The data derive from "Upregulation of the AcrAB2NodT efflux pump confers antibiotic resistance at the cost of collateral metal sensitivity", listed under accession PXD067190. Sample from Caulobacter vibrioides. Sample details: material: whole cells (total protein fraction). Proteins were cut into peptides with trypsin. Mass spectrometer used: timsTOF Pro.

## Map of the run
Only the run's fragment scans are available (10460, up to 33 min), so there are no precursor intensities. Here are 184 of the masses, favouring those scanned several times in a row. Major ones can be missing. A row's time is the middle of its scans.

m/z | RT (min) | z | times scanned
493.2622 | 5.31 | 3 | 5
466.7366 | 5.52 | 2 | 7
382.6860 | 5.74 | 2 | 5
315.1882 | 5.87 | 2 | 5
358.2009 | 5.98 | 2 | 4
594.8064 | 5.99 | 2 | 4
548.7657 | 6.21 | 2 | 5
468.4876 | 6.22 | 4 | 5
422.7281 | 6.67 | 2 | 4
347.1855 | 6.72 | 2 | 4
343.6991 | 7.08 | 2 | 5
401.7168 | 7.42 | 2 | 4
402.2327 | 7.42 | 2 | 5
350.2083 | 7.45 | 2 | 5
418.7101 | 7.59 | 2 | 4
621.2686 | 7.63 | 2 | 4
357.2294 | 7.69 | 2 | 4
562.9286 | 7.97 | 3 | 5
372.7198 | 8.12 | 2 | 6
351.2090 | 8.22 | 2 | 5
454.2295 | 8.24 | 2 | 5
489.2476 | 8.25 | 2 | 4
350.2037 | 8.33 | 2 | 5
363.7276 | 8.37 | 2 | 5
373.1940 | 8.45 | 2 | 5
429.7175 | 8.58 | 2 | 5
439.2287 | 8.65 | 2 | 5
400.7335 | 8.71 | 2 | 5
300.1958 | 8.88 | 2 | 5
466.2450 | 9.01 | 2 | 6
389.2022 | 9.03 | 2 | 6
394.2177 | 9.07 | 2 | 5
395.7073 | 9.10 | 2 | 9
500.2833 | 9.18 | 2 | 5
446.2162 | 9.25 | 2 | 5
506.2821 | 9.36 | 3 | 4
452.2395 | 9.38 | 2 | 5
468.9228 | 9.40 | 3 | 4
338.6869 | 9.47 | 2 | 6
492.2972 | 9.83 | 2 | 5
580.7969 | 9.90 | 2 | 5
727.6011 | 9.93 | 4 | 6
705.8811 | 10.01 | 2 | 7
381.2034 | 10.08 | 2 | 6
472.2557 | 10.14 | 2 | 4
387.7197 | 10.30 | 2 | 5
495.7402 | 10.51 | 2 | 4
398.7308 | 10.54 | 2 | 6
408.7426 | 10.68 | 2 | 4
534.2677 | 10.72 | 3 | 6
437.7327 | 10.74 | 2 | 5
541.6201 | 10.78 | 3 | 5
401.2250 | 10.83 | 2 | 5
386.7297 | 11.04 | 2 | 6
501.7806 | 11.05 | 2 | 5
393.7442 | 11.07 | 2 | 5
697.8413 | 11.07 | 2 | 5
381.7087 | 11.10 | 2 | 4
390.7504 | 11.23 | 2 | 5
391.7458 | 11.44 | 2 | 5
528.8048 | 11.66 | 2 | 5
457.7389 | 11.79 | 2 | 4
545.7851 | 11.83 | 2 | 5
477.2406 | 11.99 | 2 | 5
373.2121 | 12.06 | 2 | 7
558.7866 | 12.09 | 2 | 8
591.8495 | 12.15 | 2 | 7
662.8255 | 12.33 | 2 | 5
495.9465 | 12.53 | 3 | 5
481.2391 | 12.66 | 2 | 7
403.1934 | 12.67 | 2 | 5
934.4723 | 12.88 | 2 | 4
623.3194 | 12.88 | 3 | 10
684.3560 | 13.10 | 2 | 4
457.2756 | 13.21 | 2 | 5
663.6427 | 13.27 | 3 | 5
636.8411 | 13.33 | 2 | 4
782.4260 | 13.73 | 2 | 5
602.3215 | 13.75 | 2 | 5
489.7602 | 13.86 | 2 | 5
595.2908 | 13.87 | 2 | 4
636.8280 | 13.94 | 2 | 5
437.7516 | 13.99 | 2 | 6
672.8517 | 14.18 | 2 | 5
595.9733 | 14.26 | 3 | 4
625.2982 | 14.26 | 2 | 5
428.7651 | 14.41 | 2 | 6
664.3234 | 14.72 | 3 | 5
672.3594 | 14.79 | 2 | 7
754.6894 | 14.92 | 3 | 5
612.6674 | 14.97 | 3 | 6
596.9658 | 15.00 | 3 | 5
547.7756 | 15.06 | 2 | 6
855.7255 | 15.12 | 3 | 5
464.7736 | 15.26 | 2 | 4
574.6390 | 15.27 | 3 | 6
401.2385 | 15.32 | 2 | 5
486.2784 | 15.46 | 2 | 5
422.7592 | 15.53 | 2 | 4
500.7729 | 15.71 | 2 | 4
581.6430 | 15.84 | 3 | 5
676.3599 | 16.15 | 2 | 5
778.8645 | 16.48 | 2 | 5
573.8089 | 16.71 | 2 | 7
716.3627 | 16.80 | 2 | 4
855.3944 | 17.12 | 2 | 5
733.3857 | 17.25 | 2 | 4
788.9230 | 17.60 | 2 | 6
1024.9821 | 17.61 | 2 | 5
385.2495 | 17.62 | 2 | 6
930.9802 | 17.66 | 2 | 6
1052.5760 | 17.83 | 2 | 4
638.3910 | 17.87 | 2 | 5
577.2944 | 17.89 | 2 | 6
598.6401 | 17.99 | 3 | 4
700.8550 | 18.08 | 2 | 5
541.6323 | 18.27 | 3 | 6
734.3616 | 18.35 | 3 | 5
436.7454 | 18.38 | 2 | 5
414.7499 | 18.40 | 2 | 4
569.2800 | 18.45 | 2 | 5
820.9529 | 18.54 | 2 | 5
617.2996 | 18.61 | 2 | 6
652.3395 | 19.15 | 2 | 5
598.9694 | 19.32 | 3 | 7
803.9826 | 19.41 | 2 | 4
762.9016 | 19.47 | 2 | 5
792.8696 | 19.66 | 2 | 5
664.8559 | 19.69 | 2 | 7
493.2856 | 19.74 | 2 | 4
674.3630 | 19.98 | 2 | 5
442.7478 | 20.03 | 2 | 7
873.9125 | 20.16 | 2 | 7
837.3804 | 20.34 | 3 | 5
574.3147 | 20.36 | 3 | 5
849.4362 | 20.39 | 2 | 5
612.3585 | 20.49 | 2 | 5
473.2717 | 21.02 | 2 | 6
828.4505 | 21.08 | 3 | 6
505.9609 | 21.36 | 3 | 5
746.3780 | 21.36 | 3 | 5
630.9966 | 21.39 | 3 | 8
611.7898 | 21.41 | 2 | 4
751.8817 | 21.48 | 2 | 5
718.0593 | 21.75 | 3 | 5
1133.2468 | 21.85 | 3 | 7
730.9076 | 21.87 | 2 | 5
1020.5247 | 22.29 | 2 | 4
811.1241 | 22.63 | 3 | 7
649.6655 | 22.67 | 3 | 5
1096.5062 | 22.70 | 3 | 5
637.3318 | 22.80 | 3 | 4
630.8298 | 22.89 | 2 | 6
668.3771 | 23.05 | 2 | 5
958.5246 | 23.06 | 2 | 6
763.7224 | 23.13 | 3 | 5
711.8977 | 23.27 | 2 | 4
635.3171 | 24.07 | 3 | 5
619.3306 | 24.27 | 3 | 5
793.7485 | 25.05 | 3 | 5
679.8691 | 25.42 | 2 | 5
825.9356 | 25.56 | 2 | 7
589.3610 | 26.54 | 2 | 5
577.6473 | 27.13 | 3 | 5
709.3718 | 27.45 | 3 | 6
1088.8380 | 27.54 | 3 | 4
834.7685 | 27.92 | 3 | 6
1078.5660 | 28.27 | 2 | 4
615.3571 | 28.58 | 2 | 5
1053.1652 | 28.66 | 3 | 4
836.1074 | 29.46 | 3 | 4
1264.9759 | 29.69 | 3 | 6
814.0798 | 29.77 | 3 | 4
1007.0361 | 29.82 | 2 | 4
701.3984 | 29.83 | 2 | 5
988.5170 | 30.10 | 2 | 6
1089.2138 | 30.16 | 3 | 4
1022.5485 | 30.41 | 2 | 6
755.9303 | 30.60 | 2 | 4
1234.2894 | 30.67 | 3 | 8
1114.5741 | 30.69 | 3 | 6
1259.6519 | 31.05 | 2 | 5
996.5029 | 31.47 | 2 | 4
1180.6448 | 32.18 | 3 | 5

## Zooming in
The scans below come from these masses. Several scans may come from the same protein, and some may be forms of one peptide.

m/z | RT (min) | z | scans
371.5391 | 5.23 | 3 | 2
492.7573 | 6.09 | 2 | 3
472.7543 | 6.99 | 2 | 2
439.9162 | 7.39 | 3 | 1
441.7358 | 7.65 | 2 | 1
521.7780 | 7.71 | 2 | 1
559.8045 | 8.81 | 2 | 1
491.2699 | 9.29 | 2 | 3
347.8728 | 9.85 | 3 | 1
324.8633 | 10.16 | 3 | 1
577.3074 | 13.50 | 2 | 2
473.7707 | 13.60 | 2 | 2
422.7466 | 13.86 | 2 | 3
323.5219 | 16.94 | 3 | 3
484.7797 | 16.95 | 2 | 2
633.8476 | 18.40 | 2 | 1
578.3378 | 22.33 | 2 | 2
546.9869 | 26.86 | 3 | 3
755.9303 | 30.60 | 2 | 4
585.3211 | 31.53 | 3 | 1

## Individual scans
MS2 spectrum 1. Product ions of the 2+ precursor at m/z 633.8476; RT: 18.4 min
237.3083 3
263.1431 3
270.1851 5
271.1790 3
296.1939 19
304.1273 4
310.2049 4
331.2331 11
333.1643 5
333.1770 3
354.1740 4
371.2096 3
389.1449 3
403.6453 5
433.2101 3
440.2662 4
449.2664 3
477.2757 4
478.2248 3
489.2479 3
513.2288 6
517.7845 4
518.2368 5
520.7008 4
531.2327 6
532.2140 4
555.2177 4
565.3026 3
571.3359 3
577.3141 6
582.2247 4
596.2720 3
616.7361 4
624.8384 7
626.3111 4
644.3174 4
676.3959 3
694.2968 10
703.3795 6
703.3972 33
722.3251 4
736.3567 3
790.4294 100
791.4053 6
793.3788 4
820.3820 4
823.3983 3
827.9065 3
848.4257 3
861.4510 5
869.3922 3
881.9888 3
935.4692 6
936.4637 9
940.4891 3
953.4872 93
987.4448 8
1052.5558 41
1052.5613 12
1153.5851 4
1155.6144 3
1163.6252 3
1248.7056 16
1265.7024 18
Peaks accounted for: 331.2331 is y_3 +AIK; 703.3972 is y_7; 790.4294 is y_8 +S; 953.4872 is y_9 +Y; 1052.5613 is y_10 +V; 577.3141 is y_11^2 +T; 477.2757 is b_4; 936.4637 is b_9; 517.7845 is y_10-18^2; 296.1939 is b_3-18; 624.8384 is prec-18^2
Ranking:
* LTVYSATEAAIK | 99%

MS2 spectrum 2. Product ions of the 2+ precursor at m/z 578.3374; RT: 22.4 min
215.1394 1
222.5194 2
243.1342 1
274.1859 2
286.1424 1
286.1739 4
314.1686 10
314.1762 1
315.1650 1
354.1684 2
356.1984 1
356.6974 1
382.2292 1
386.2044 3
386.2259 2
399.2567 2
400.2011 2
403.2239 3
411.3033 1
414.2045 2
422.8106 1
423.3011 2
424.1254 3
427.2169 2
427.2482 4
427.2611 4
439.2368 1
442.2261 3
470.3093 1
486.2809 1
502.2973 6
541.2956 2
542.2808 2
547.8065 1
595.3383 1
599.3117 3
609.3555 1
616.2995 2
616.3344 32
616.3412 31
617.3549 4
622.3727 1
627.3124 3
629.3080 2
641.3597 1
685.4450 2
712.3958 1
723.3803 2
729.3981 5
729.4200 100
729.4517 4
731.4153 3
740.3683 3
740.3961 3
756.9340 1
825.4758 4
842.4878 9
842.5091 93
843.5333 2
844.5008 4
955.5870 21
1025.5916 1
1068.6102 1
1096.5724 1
Peaks accounted for: 274.1859 is y_2 +VR; 403.2239 is y_3 +E; 502.2973 is y_4 +V; 616.3412 is y_5 +N; 729.4200 is y_6 +L; 842.5091 is y_7 +I; 955.5870 is y_8 +I; 314.1686 is b_3 +AEI; 427.2611 is b_4 +I; 386.2044 is y_3-17; 599.3117 is y_5-17; 712.3958 is y_6-17; 356.6974 is y_6-17^2; 825.4758 is y_7-17; 286.1739 is a_3; 399.2567 is a_4; 215.1394 is internal EI-28; 243.1342 is internal EI; 442.2261 is internal NVEV
Ranking:
* AEIILNVEVR | 99%

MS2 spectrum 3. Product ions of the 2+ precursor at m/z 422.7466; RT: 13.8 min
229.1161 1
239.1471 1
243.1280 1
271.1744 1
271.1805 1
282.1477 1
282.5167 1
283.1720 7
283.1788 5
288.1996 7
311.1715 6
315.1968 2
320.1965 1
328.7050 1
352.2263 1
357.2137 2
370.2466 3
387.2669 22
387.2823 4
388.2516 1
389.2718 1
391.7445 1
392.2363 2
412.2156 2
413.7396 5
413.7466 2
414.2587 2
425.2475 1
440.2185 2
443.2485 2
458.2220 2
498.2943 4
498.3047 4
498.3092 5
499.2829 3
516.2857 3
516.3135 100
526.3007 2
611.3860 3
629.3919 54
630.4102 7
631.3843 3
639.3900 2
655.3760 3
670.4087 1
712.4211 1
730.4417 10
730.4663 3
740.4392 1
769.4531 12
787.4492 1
Peaks accounted for: 288.1996 is y_2 +IR; 387.2669 is y_3 +V; 516.3135 is y_4 +E; 629.3919 is y_5 +L; 315.1968 is y_5^2; 730.4417 is y_6 +T; 787.4492 is y_7 +G; 458.2220 is b_5; 271.1744 is y_2-17; 370.2466 is y_3-17; 498.3047 is y_4-18; 499.2829 is y_4-17; 611.3860 is y_5-18; 712.4211 is y_6-18; 357.2137 is y_6-17^2; 769.4531 is y_7-18; 311.1715 is b_4-18; 440.2185 is b_5-18; 413.7396 is prec-18^2; 229.1161 is internal EV; 443.2485 is internal TLEV
Ranking:
* GGTLEVIR | 99%

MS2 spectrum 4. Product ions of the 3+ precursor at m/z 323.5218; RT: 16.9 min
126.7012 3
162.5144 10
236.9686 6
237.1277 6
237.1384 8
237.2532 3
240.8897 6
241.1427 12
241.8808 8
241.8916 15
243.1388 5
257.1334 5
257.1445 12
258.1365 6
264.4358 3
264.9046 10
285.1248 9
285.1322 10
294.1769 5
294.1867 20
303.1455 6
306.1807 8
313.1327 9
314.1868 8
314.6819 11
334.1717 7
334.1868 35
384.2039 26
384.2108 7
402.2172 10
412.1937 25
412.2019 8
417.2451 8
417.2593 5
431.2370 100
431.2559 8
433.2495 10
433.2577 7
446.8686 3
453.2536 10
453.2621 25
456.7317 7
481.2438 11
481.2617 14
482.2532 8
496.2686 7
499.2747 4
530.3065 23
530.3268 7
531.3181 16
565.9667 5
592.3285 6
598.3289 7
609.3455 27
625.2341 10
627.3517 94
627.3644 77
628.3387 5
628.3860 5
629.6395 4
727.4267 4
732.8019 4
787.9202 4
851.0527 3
Peaks accounted for: 294.1769 is y_2 +FK; 431.2370 is y_3 +H; 530.3065 is y_4 +V; 627.3644 is y_5 +P; 314.1868 is y_5^2; 257.1445 is y_4-17^2; 334.1868 is internal PVH; 384.2039 is internal VHF; 433.2577 is internal VPVH
Ranking:
* IEVPVHFK | 98%

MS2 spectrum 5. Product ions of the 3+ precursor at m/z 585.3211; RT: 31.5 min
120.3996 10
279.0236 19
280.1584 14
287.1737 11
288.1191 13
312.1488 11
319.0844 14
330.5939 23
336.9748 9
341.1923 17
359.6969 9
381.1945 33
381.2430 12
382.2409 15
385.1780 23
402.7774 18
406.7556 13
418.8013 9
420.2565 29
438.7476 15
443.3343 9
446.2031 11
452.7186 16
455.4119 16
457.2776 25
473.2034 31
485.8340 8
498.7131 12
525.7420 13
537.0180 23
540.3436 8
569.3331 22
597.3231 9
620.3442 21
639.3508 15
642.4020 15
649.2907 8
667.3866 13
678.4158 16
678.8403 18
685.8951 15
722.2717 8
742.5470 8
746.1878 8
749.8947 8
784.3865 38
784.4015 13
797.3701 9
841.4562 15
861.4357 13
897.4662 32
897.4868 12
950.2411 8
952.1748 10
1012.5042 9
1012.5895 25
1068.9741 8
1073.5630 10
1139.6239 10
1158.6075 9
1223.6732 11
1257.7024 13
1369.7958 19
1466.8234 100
Peaks accounted for: 341.1923 is y_3 +HGK; 784.4015 is y_7; 897.4868 is y_8 +L; 1369.7958 is y_12; 1466.8234 is y_13 +P; 288.1191 is b_3 +SEA; 385.1780 is b_4 +P; 597.3231 is b_6 +LV; 1139.6239 is y_10-18; 620.3442 is y_11-17^2; 569.3331 is a_6
Ranking:
* SEAPLVFILESLNHGK | 90%

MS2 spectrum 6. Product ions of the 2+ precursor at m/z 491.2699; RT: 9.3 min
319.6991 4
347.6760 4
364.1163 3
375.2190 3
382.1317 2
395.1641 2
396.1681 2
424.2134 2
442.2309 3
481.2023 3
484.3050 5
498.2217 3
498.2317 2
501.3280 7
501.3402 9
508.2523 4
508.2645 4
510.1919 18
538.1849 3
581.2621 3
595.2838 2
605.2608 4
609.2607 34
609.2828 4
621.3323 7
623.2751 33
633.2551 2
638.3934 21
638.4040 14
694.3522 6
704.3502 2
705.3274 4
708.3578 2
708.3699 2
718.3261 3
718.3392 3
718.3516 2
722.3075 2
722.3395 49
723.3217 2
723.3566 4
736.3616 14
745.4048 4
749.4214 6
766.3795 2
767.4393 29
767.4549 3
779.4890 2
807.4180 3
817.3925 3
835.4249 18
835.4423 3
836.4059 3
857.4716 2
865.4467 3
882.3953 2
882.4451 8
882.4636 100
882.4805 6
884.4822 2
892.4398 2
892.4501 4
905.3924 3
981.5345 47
Peaks accounted for: 501.3402 is y_4; 638.3934 is y_5 +H; 319.6991 is y_5^2; 767.4393 is y_6 +E; 882.4636 is y_7 +D; 481.2023 is b_4; 609.2607 is b_5 +Q; 722.3395 is b_6 +L; 835.4249 is b_7 +I; 484.3050 is y_4-17; 749.4214 is y_6-18; 375.2190 is y_6-18^2; 865.4467 is y_7-17; 705.3274 is b_6-17; 581.2621 is a_5; 694.3522 is a_6; 981.5345 is prec; 382.1317 is internal DEH; 395.1641 is internal EHQ; 508.2523 is internal EHQL; 510.1919 is internal DEHQ
Ranking:
* VDEHQLIK | 99%

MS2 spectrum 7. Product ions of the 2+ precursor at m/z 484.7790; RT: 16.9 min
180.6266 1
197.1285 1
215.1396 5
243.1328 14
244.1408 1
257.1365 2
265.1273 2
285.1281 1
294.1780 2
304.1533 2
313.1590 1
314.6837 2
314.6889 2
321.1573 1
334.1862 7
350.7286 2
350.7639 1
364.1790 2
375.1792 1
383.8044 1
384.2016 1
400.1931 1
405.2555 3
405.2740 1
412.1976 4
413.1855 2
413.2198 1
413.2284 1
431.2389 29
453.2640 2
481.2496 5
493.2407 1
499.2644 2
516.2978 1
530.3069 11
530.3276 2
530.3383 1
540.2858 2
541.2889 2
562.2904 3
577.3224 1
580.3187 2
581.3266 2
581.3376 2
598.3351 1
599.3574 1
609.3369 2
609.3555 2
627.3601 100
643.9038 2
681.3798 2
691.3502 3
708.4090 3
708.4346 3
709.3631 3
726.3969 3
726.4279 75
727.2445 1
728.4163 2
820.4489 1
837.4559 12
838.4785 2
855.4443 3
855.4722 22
The same neutral mass as scan 4, in a different charge state and at about the same time. Shared peaks include that scan's y_2, y_3, y_4 and y_5.
Peaks accounted for: 294.1780 is y_2 +FK; 431.2389 is y_3 +H; 530.3069 is y_4 +V; 627.3601 is y_5 +P; 726.4279 is y_6 +V; 855.4722 is y_7 +E; 243.1328 is b_2 +IE; 413.2284 is y_3-18; 837.4559 is y_7-18; 215.1396 is a_2; 197.1285 is internal VP; 334.1862 is internal PVH; 384.2016 is internal VHF
Ranking:
* IEVPVHFK | 99%

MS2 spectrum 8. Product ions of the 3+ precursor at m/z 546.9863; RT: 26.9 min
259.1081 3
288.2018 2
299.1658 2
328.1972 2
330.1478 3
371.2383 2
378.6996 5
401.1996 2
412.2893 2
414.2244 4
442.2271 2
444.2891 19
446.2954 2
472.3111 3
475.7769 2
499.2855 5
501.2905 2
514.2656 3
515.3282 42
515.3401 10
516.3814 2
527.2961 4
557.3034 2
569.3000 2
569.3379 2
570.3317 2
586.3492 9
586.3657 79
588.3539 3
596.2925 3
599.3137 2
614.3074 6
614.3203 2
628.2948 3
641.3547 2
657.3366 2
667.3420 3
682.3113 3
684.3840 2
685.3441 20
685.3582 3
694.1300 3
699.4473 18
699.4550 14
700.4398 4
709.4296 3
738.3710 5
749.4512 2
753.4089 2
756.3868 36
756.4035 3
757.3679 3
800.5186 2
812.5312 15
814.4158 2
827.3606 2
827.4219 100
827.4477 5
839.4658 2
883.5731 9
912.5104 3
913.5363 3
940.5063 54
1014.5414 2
Peaks accounted for: 288.2018 is y_2 +IR; 444.2891 is y_4 +GV; 515.3282 is y_5 +A; 586.3657 is y_6 +A; 699.4550 is y_7 +I; 812.5312 is y_8 +L; 883.5731 is y_9 +A; 499.2855 is b_5; 614.3203 is b_6 +D; 685.3582 is b_7 +A; 756.3868 is b_8 +A; 378.6996 is b_8^2; 827.4219 is b_9 +A; 940.5063 is b_10 +L; 527.2961 is b_11^2 +I; 569.3379 is y_6-17; 596.2925 is b_6-18; 667.3420 is b_7-18; 738.3710 is b_8-18; 912.5104 is a_10
Ranking:
* KGAELDAAALIAAGVIR | 99%

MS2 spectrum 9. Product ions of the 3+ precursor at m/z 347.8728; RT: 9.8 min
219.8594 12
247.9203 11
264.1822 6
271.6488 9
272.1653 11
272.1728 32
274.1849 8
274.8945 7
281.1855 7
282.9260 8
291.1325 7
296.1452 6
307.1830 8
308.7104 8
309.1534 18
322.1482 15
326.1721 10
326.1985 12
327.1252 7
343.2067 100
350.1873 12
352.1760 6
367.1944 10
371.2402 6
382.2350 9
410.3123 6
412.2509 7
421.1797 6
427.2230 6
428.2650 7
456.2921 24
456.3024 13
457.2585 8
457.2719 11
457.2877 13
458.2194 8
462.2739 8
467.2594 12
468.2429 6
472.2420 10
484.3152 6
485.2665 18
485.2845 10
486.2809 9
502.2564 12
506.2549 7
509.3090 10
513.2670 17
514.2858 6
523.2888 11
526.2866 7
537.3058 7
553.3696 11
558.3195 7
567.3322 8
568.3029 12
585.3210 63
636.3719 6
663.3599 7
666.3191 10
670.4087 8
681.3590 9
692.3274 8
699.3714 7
Peaks accounted for: 272.1728 is y_2 +PR; 343.2067 is y_3 +A; 456.2921 is y_4 +L; 585.3210 is y_5 +E; 699.3714 is y_6 +N; 350.1873 is y_6^2; 457.2719 is b_4; 567.3322 is y_5-18; 681.3590 is y_6-18; 462.2739 is y_8-17^2; 326.1985 is b_3-17; 568.3029 is b_5-18; 485.2665 is internal KLNE
Ranking:
* TKLNELAPR | 95%

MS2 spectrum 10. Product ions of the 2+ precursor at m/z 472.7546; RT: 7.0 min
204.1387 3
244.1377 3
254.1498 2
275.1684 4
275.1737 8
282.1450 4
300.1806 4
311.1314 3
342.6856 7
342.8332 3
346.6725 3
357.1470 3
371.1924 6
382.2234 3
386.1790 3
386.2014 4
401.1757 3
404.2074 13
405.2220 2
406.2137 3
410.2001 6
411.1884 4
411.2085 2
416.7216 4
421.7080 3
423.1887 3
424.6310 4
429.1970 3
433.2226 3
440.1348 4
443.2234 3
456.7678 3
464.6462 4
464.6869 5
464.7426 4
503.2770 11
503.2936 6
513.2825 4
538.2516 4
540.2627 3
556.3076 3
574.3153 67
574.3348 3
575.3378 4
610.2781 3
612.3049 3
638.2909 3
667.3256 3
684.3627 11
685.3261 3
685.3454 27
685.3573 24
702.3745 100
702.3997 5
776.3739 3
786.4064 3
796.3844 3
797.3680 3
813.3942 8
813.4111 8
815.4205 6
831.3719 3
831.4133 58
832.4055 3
Peaks accounted for: 275.1737 is y_3 +AGK; 404.2074 is y_4 +E; 503.2770 is y_5 +V; 574.3153 is y_6 +A; 702.3745 is y_7 +Q; 831.4133 is y_8 +E; 371.1924 is b_3 +LEQ; 386.2014 is y_4-18; 556.3076 is y_6-18; 684.3627 is y_7-18; 685.3573 is y_7-17; 342.6856 is y_7-18^2; 813.4111 is y_8-18
Ranking:
* LEQAVEAGK | 99%

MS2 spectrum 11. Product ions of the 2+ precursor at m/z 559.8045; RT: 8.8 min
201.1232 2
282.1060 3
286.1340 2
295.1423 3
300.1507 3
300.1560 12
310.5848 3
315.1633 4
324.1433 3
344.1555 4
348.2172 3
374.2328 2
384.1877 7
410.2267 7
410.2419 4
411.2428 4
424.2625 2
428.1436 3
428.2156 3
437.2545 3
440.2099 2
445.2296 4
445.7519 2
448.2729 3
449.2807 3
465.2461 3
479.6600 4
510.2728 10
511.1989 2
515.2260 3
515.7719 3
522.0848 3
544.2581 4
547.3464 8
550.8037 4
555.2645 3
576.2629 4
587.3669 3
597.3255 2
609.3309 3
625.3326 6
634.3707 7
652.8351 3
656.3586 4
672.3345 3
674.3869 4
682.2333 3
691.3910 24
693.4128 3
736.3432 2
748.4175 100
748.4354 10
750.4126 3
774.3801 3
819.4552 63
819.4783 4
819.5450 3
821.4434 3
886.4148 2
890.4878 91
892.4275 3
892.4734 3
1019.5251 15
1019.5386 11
Peaks accounted for: 448.2729 is y_4; 547.3464 is y_5 +V; 634.3707 is y_6 +S; 691.3910 is y_7 +G; 748.4175 is y_8 +G; 819.4552 is y_9 +A; 410.2267 is y_9^2; 890.4878 is y_10 +A; 445.7519 is y_10^2; 1019.5386 is y_11 +E; 510.2728 is y_11^2; 300.1560 is b_3 +VEA; 428.2156 is b_5 +AG; 201.1232 is a_2; 550.8037 is prec-18^2
Ranking:
* VEAAGGSVTVTK | 99%

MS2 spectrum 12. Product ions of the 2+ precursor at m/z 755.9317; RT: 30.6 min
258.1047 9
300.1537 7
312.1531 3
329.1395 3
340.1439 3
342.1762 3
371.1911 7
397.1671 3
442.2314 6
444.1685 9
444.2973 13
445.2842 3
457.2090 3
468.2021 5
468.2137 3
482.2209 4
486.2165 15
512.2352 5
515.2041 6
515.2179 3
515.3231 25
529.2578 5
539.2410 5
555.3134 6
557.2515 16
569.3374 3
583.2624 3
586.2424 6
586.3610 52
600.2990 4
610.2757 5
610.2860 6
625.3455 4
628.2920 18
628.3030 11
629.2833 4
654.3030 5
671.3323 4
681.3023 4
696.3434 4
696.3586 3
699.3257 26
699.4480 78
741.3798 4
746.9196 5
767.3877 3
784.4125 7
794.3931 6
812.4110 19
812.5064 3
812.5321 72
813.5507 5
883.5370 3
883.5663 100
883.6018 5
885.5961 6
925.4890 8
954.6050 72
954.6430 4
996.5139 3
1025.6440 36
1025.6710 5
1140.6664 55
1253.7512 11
Compared with scan 8, the neutral mass is about 128.09 Da lighter. The peaks in common include scan 8's y_5, y_6, y_7, y_8 and y_9. Shifted by that mass: scan 8's b_5 to 371.1911 (b_4 here), b_8 to 628.2920 (b_7 here), b_9 to 699.3257 (b_8 here), b_10 to 812.4110 (b_9 here).
Peaks accounted for: 515.3231 is y_5; 586.3610 is y_6 +A; 699.4480 is y_7 +I; 812.5321 is y_8 +L; 883.5663 is y_9 +A; 954.6050 is y_10 +A; 1025.6440 is y_11 +A; 1140.6664 is y_12 +D; 1253.7512 is y_13 +L; 258.1047 is b_3 +GAE; 371.1911 is b_4 +L; 486.2165 is b_5 +D; 557.2515 is b_6 +A; 628.2920 is b_7 +A; 699.3257 is b_8 +A; 812.4110 is b_9 +L; 925.4890 is b_10 +I; 569.3374 is y_6-17; 468.2021 is b_5-18; 539.2410 is b_6-18; 610.2860 is b_7-18; 794.3931 is b_9-18; 529.2578 is a_6; 600.2990 is a_7; 671.3323 is a_8; 784.4125 is a_9; 746.9196 is prec-18^2; 300.1537 is internal LDA
Ranking:
* GAELDAAALIAAGVIR | 99%

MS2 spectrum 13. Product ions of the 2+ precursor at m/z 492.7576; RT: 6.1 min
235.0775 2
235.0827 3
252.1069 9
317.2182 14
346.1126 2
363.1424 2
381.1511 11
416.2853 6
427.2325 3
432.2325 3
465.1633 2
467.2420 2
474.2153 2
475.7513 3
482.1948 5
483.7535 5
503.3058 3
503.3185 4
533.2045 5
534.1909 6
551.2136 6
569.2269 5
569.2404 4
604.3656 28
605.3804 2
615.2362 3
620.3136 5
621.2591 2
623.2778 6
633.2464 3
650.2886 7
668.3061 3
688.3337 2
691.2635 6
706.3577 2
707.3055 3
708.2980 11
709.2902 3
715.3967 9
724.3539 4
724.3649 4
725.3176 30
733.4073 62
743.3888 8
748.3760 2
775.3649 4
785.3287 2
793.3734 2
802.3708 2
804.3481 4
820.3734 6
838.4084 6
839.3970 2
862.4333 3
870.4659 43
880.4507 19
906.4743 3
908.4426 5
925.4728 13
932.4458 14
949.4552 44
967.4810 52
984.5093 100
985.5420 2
Peaks accounted for: 317.2182 is y_3 +GLK; 416.2853 is y_4 +V; 503.3185 is y_5 +S; 604.3656 is y_6 +T; 733.4073 is y_7 +E; 870.4659 is y_8 +H; 252.1069 is b_2 +NH; 381.1511 is b_3 +E; 482.1948 is b_4 +T; 569.2269 is b_5 +S; 668.3061 is b_6 +V; 725.3176 is b_7 +G; 838.4084 is b_8 +L; 715.3967 is y_7-18; 235.0827 is b_2-17; 363.1424 is b_3-18; 551.2136 is b_5-18; 650.2886 is b_6-18; 707.3055 is b_7-18; 708.2980 is b_7-17; 483.7535 is prec-18^2; 984.5093 is prec
Ranking:
* NHETSVGLK | 99%

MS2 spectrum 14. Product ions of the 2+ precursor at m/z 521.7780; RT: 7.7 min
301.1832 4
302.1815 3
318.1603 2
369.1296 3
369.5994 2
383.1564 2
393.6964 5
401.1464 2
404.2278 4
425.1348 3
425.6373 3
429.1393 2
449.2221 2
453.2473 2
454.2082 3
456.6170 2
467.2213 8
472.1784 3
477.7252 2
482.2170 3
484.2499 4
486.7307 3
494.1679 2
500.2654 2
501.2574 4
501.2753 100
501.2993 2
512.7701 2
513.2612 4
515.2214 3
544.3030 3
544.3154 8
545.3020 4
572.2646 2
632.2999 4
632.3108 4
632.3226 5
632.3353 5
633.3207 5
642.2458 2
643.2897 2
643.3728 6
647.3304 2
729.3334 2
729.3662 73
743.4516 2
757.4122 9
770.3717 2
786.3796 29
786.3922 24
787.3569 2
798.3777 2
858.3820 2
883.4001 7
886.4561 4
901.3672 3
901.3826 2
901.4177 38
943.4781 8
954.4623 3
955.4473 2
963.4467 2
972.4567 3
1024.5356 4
Peaks accounted for: 301.1832 is y_3 +PGK; 544.3030 is y_6 +ATA; 643.3728 is y_7 +V; 757.4122 is y_8 +N; 886.4561 is y_9 +E; 943.4781 is y_10 +G; 383.1564 is b_4-17; 482.2170 is b_5-17; 512.7701 is prec-18^2; 513.2612 is prec-17^2
Ranking:
* VGENVATAPGK | 90%

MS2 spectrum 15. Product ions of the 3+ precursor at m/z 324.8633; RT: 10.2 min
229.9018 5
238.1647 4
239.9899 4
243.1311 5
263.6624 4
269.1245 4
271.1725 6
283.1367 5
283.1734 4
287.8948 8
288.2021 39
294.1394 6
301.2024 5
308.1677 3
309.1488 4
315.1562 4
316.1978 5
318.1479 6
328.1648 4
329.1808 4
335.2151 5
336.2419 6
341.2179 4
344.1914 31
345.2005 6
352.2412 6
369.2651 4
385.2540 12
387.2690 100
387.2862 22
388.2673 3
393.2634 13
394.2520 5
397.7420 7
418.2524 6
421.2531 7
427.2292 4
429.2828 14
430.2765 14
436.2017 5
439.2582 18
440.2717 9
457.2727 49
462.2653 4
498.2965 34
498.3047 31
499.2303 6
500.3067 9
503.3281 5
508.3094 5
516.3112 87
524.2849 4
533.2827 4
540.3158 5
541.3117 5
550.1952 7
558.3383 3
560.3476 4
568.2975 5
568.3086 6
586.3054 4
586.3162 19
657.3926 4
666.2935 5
Compared with scan 3, the neutral mass is about 128.09 Da heavier. Recurring here: that scan's y_2, y_3 and y_4. Moved by the same mass: that scan's b_5 to 586.3162 (b_6 here).
Peaks accounted for: 288.2021 is y_2 +IR; 387.2690 is y_3 +V; 516.3112 is y_4 +E; 344.1914 is b_4; 457.2727 is b_5 +L; 586.3162 is b_6 +E; 271.1725 is y_2-17; 498.3047 is y_4-18; 568.3086 is b_6-18; 316.1978 is a_4; 429.2828 is a_5; 243.1311 is internal LE; 329.1808 is internal GGTL
Ranking:
* KGGTLEVIR | 90%

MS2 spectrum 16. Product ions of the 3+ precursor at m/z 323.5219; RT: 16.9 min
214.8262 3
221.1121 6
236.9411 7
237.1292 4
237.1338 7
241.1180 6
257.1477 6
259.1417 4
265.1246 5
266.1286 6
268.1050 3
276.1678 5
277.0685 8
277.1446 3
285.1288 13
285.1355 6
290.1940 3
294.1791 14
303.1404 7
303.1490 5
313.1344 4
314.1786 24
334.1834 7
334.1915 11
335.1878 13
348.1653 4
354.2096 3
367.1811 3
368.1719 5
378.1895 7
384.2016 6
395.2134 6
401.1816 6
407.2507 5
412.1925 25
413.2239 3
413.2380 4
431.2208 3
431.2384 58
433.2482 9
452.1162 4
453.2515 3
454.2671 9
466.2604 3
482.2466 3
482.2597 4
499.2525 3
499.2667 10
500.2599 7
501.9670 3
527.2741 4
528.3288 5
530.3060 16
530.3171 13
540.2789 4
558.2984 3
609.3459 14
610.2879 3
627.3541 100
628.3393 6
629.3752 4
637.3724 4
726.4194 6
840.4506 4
Same precursor as scan 4 and at about the same time. The peaks in common include that scan's y_2, y_3, y_4, y_5 and y_5^2.
Peaks accounted for: 294.1791 is y_2 +FK; 431.2384 is y_3 +H; 530.3060 is y_4 +V; 627.3541 is y_5 +P; 314.1786 is y_5^2; 726.4194 is y_6 +V; 276.1678 is y_2-18; 413.2239 is y_3-18; 257.1477 is y_4-17^2; 334.1834 is internal PVH; 384.2016 is internal VHF; 433.2482 is internal VPVH
Ranking:
* IEVPVHFK | 99%

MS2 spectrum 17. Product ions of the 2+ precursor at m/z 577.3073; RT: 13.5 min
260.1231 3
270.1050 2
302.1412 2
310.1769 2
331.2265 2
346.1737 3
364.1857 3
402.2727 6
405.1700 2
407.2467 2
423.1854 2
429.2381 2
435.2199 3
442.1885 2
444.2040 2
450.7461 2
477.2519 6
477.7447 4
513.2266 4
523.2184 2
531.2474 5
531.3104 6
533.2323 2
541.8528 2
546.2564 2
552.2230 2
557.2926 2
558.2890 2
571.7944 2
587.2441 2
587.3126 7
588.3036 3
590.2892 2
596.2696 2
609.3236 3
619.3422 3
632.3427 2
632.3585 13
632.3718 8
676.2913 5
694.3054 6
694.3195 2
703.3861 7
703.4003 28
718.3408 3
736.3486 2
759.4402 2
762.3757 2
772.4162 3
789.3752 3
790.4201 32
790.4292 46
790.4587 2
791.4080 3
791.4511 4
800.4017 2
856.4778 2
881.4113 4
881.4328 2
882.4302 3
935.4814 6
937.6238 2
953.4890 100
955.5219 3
Compared with scan 1, the neutral mass is about 113.08 Da lighter. Recurring here: that scan's y_7, y_8 and y_9. Moved by the same mass: that scan's b_4 to 364.1857 (b_3 here).
Peaks accounted for: 402.2727 is y_4; 531.3104 is y_5 +E; 632.3585 is y_6 +T; 703.4003 is y_7 +A; 790.4292 is y_8 +S; 953.4890 is y_9 +Y; 477.2519 is y_9^2; 364.1857 is b_3 +TVY; 772.4162 is y_8-18; 935.4814 is y_9-18; 346.1737 is b_3-18; 260.1231 is internal SAT; 423.1854 is internal YSAT
Ranking:
* TVYSATEAAIK | 99%

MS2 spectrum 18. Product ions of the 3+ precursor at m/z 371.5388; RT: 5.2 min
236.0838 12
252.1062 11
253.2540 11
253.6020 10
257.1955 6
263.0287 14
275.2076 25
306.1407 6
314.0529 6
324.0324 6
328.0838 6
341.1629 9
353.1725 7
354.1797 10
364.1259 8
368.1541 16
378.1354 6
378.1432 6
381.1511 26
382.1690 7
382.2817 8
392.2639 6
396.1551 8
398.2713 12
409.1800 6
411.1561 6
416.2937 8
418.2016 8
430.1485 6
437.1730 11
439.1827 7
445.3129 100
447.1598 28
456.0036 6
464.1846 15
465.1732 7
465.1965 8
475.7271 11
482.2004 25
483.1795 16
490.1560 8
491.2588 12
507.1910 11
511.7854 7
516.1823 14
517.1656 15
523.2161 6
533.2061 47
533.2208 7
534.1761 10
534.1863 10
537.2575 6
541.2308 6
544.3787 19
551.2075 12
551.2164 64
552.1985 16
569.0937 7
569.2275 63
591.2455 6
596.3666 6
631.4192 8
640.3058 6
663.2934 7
Compared with scan 13, this peptide measures about 128.09 Da heavier. Shared peaks include scan 13's b_2, b_3, b_4 and b_5. Moved by the same mass: scan 13's y_3 to 445.3129 (y_4 here), y_4 to 544.3787 (y_5 here), y_5 to 631.4192 (y_6 here).
Peaks accounted for: 275.2076 is y_2 +KK; 445.3129 is y_4 +GL; 544.3787 is y_5 +V; 631.4192 is y_6 +S; 252.1062 is b_2 +NH; 381.1511 is b_3 +E; 482.2004 is b_4 +T; 569.2275 is b_5 +S; 257.1955 is y_2-18; 364.1259 is b_3-17; 464.1846 is b_4-18; 465.1732 is b_4-17; 551.2164 is b_5-18; 552.1985 is b_5-17; 368.1541 is internal HET
Ranking:
* NHETSVGLKK | 99%

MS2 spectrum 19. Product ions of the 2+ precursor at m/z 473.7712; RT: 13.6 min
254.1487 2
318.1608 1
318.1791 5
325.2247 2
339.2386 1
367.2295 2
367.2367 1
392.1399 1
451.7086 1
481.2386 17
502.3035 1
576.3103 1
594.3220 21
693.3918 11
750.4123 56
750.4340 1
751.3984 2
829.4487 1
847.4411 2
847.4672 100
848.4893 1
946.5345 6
Peaks accounted for: 318.1791 is y_4; 481.2386 is y_5 +Y; 594.3220 is y_6 +L; 693.3918 is y_7 +V; 750.4123 is y_8 +G; 847.4672 is y_9 +P; 254.1487 is b_3 +VPG; 946.5345 is prec
Ranking:
* VPGVLYGGGK | 99%

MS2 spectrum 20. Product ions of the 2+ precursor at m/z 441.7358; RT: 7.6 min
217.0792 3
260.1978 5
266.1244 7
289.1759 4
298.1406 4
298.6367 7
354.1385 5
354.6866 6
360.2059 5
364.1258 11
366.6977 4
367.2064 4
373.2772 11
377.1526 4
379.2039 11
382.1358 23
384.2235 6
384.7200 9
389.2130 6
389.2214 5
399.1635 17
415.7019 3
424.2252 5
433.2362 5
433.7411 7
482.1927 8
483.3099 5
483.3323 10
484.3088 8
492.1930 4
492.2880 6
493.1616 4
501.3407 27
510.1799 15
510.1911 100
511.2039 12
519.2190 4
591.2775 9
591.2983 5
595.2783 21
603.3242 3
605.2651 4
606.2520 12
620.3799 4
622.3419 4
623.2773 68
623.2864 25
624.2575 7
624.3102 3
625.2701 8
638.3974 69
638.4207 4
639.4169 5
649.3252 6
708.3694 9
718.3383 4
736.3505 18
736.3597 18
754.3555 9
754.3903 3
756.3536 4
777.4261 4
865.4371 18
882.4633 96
Compared with scan 6, the neutral mass is about 99.07 Da lighter. Shared peaks include that scan's y_4 and y_5. Shifted by that mass: scan 6's b_4 to 382.1358 (b_3 here), b_5 to 510.1911 (b_4 here), b_6 to 623.2773 (b_5 here), b_7 to 736.3597 (b_6 here).
Peaks accounted for: 260.1978 is y_2 +IK; 373.2772 is y_3 +L; 501.3407 is y_4 +Q; 638.3974 is y_5 +H; 384.2235 is y_6^2 +E; 382.1358 is b_3 +DEH; 510.1911 is b_4 +Q; 623.2773 is b_5 +L; 736.3597 is b_6 +I; 484.3088 is y_4-17; 364.1258 is b_3-18; 493.1616 is b_4-17; 605.2651 is b_5-18; 606.2520 is b_5-17; 217.0792 is a_2; 354.1385 is a_3; 595.2783 is a_5; 708.3694 is a_6; 882.4633 is prec; 266.1244 is internal HQ
Ranking:
* DEHQLIK | 99%

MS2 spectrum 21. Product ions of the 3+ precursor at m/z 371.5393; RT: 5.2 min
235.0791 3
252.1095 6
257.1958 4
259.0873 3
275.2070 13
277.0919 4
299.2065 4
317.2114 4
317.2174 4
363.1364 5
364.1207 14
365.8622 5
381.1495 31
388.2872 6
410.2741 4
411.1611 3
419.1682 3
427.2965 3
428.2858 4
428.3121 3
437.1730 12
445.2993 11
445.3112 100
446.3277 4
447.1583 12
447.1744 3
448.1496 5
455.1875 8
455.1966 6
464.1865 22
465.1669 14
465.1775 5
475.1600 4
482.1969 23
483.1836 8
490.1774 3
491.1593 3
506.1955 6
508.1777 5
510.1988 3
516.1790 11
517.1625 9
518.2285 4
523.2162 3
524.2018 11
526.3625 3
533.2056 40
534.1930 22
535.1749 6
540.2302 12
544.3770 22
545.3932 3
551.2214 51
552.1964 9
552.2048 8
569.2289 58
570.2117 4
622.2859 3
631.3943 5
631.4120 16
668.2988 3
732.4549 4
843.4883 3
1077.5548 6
The same precursor as scan 18 and at about the same time. Shared peaks include scan 18's b_2, b_3, b_4, b_5, y_2, y_4, y_5 and y_6.
Peaks accounted for: 275.2070 is y_2 +KK; 388.2872 is y_3 +L; 445.3112 is y_4 +G; 544.3770 is y_5 +V; 631.4120 is y_6 +S; 732.4549 is y_7 +T; 252.1095 is b_2 +NH; 381.1495 is b_3 +E; 482.1969 is b_4 +T; 569.2289 is b_5 +S; 668.2988 is b_6 +V; 257.1958 is y_2-18; 428.2858 is y_4-17; 843.4883 is y_8-18; 235.0791 is b_2-17; 363.1364 is b_3-18; 364.1207 is b_3-17; 464.1865 is b_4-18; 465.1775 is b_4-17; 551.2214 is b_5-18; 552.2048 is b_5-17; 365.8622 is prec-17^3; 299.2065 is internal GLK; 455.1875 is internal HETS
Ranking:
* NHETSVGLKK | 99%

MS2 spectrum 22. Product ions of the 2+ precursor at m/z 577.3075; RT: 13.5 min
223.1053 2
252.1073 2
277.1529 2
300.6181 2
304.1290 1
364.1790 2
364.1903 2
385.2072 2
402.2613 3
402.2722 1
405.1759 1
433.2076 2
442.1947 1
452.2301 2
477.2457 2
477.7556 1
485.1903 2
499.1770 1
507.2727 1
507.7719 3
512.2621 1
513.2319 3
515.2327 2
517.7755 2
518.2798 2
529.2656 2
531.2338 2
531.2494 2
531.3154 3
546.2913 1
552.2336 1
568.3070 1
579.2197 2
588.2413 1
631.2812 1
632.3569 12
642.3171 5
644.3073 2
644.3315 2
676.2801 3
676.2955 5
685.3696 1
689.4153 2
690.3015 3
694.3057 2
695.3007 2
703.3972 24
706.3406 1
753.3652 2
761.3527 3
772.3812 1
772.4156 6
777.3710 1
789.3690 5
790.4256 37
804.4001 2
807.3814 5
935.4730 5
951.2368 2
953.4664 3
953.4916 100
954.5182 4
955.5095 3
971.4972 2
Same precursor as scan 17 and at about the same time. Recurring here: scan 17's b_3, y_4, y_5, y_6, y_7, y_8, y_9 and y_9^2.
Peaks accounted for: 402.2722 is y_4; 531.3154 is y_5 +E; 632.3569 is y_6 +T; 703.3972 is y_7 +A; 790.4256 is y_8 +S; 953.4916 is y_9 +Y; 477.2457 is y_9^2; 364.1903 is b_3 +TVY; 772.4156 is y_8-18; 935.4730 is y_9-18; 517.7755 is y_10-18^2; 518.2798 is y_10-17^2; 433.2076 is b_4-18; 568.3070 is prec-18^2; 385.2072 is internal EAAI
Ranking:
* TVYSATEAAIK | 99%

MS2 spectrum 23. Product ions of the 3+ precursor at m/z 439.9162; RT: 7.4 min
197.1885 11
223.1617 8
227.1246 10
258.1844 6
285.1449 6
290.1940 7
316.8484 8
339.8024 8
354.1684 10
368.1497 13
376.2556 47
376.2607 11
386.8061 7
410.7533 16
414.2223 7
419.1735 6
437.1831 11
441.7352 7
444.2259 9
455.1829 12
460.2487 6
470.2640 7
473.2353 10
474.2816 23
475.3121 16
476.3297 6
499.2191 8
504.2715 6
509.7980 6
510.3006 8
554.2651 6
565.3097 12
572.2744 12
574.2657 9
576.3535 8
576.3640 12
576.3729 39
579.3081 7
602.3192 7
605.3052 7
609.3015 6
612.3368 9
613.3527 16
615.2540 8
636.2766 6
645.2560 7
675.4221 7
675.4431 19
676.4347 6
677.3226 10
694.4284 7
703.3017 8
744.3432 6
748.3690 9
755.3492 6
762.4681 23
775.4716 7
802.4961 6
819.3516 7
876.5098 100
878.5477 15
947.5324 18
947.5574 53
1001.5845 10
Peaks accounted for: 376.2556 is y_3 +TKK; 576.3729 is y_5 +TV; 675.4431 is y_6 +V; 762.4681 is y_7 +S; 876.5098 is y_9 +GG; 947.5574 is y_10 +A; 474.2816 is y_10^2; 509.7980 is y_11^2 +A; 258.1844 is y_2-17; 565.3097 is y_12-18^2; 510.3006 is y_11^2+i
Ranking:
* AVEAAGGSVTVTKK | 99%

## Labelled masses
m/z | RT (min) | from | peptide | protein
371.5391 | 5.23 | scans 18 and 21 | NHETSVGLKK | rplY
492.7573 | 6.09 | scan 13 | NHETSVGLK | rplY
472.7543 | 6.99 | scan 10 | LEQAVEAGK | rplO
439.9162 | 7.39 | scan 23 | AVEAAGGSVTVTKK | rplO
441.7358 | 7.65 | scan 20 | DEHQLIK | rplY
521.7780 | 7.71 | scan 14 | VGENVATAPGK | phbC
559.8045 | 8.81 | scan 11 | VEAAGGSVTVTK | rplO
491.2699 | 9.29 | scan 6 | VDEHQLIK | rplY
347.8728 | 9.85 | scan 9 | TKLNELAPR | rplO
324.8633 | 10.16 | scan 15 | KGGTLEVIR | rplY
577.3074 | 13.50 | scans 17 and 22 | TVYSATEAAIK | rplO
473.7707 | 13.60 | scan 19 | VPGVLYGGGK | rplY
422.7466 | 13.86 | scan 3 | GGTLEVIR | rplY
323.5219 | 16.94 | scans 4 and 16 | IEVPVHFK | rplY
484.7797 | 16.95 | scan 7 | IEVPVHFK | rplY
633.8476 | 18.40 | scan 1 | LTVYSATEAAIK | rplO
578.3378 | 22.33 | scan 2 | AEIILNVEVR | rplY
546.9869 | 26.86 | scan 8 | KGAELDAAALIAAGVIR | rplO
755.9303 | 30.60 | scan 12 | GAELDAAALIAAGVIR | rplO
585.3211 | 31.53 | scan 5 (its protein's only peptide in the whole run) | SEAPLVFILESLNHGK | Amino acid permease (A0A290N2U7) (rests on one peptide)

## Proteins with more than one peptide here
- Scans 1, 8, 9, 10, 11, 12, 17, 22 and 23: 8 peptides of Large ribosomal subunit protein uL15 (rplO, Q9A8T4). These scans cover residues 2-10, 82-90, 93-109 and 129-154 of its 161 residues.
- Scans 2, 3, 4, 6, 7, 13, 15, 16, 18, 19, 20 and 21: 9 peptides of Large ribosomal subunit protein bL25 (rplY, Q9AAV8). These scans cover residues 2-11, 28-37 and 96-129 of its 197 residues.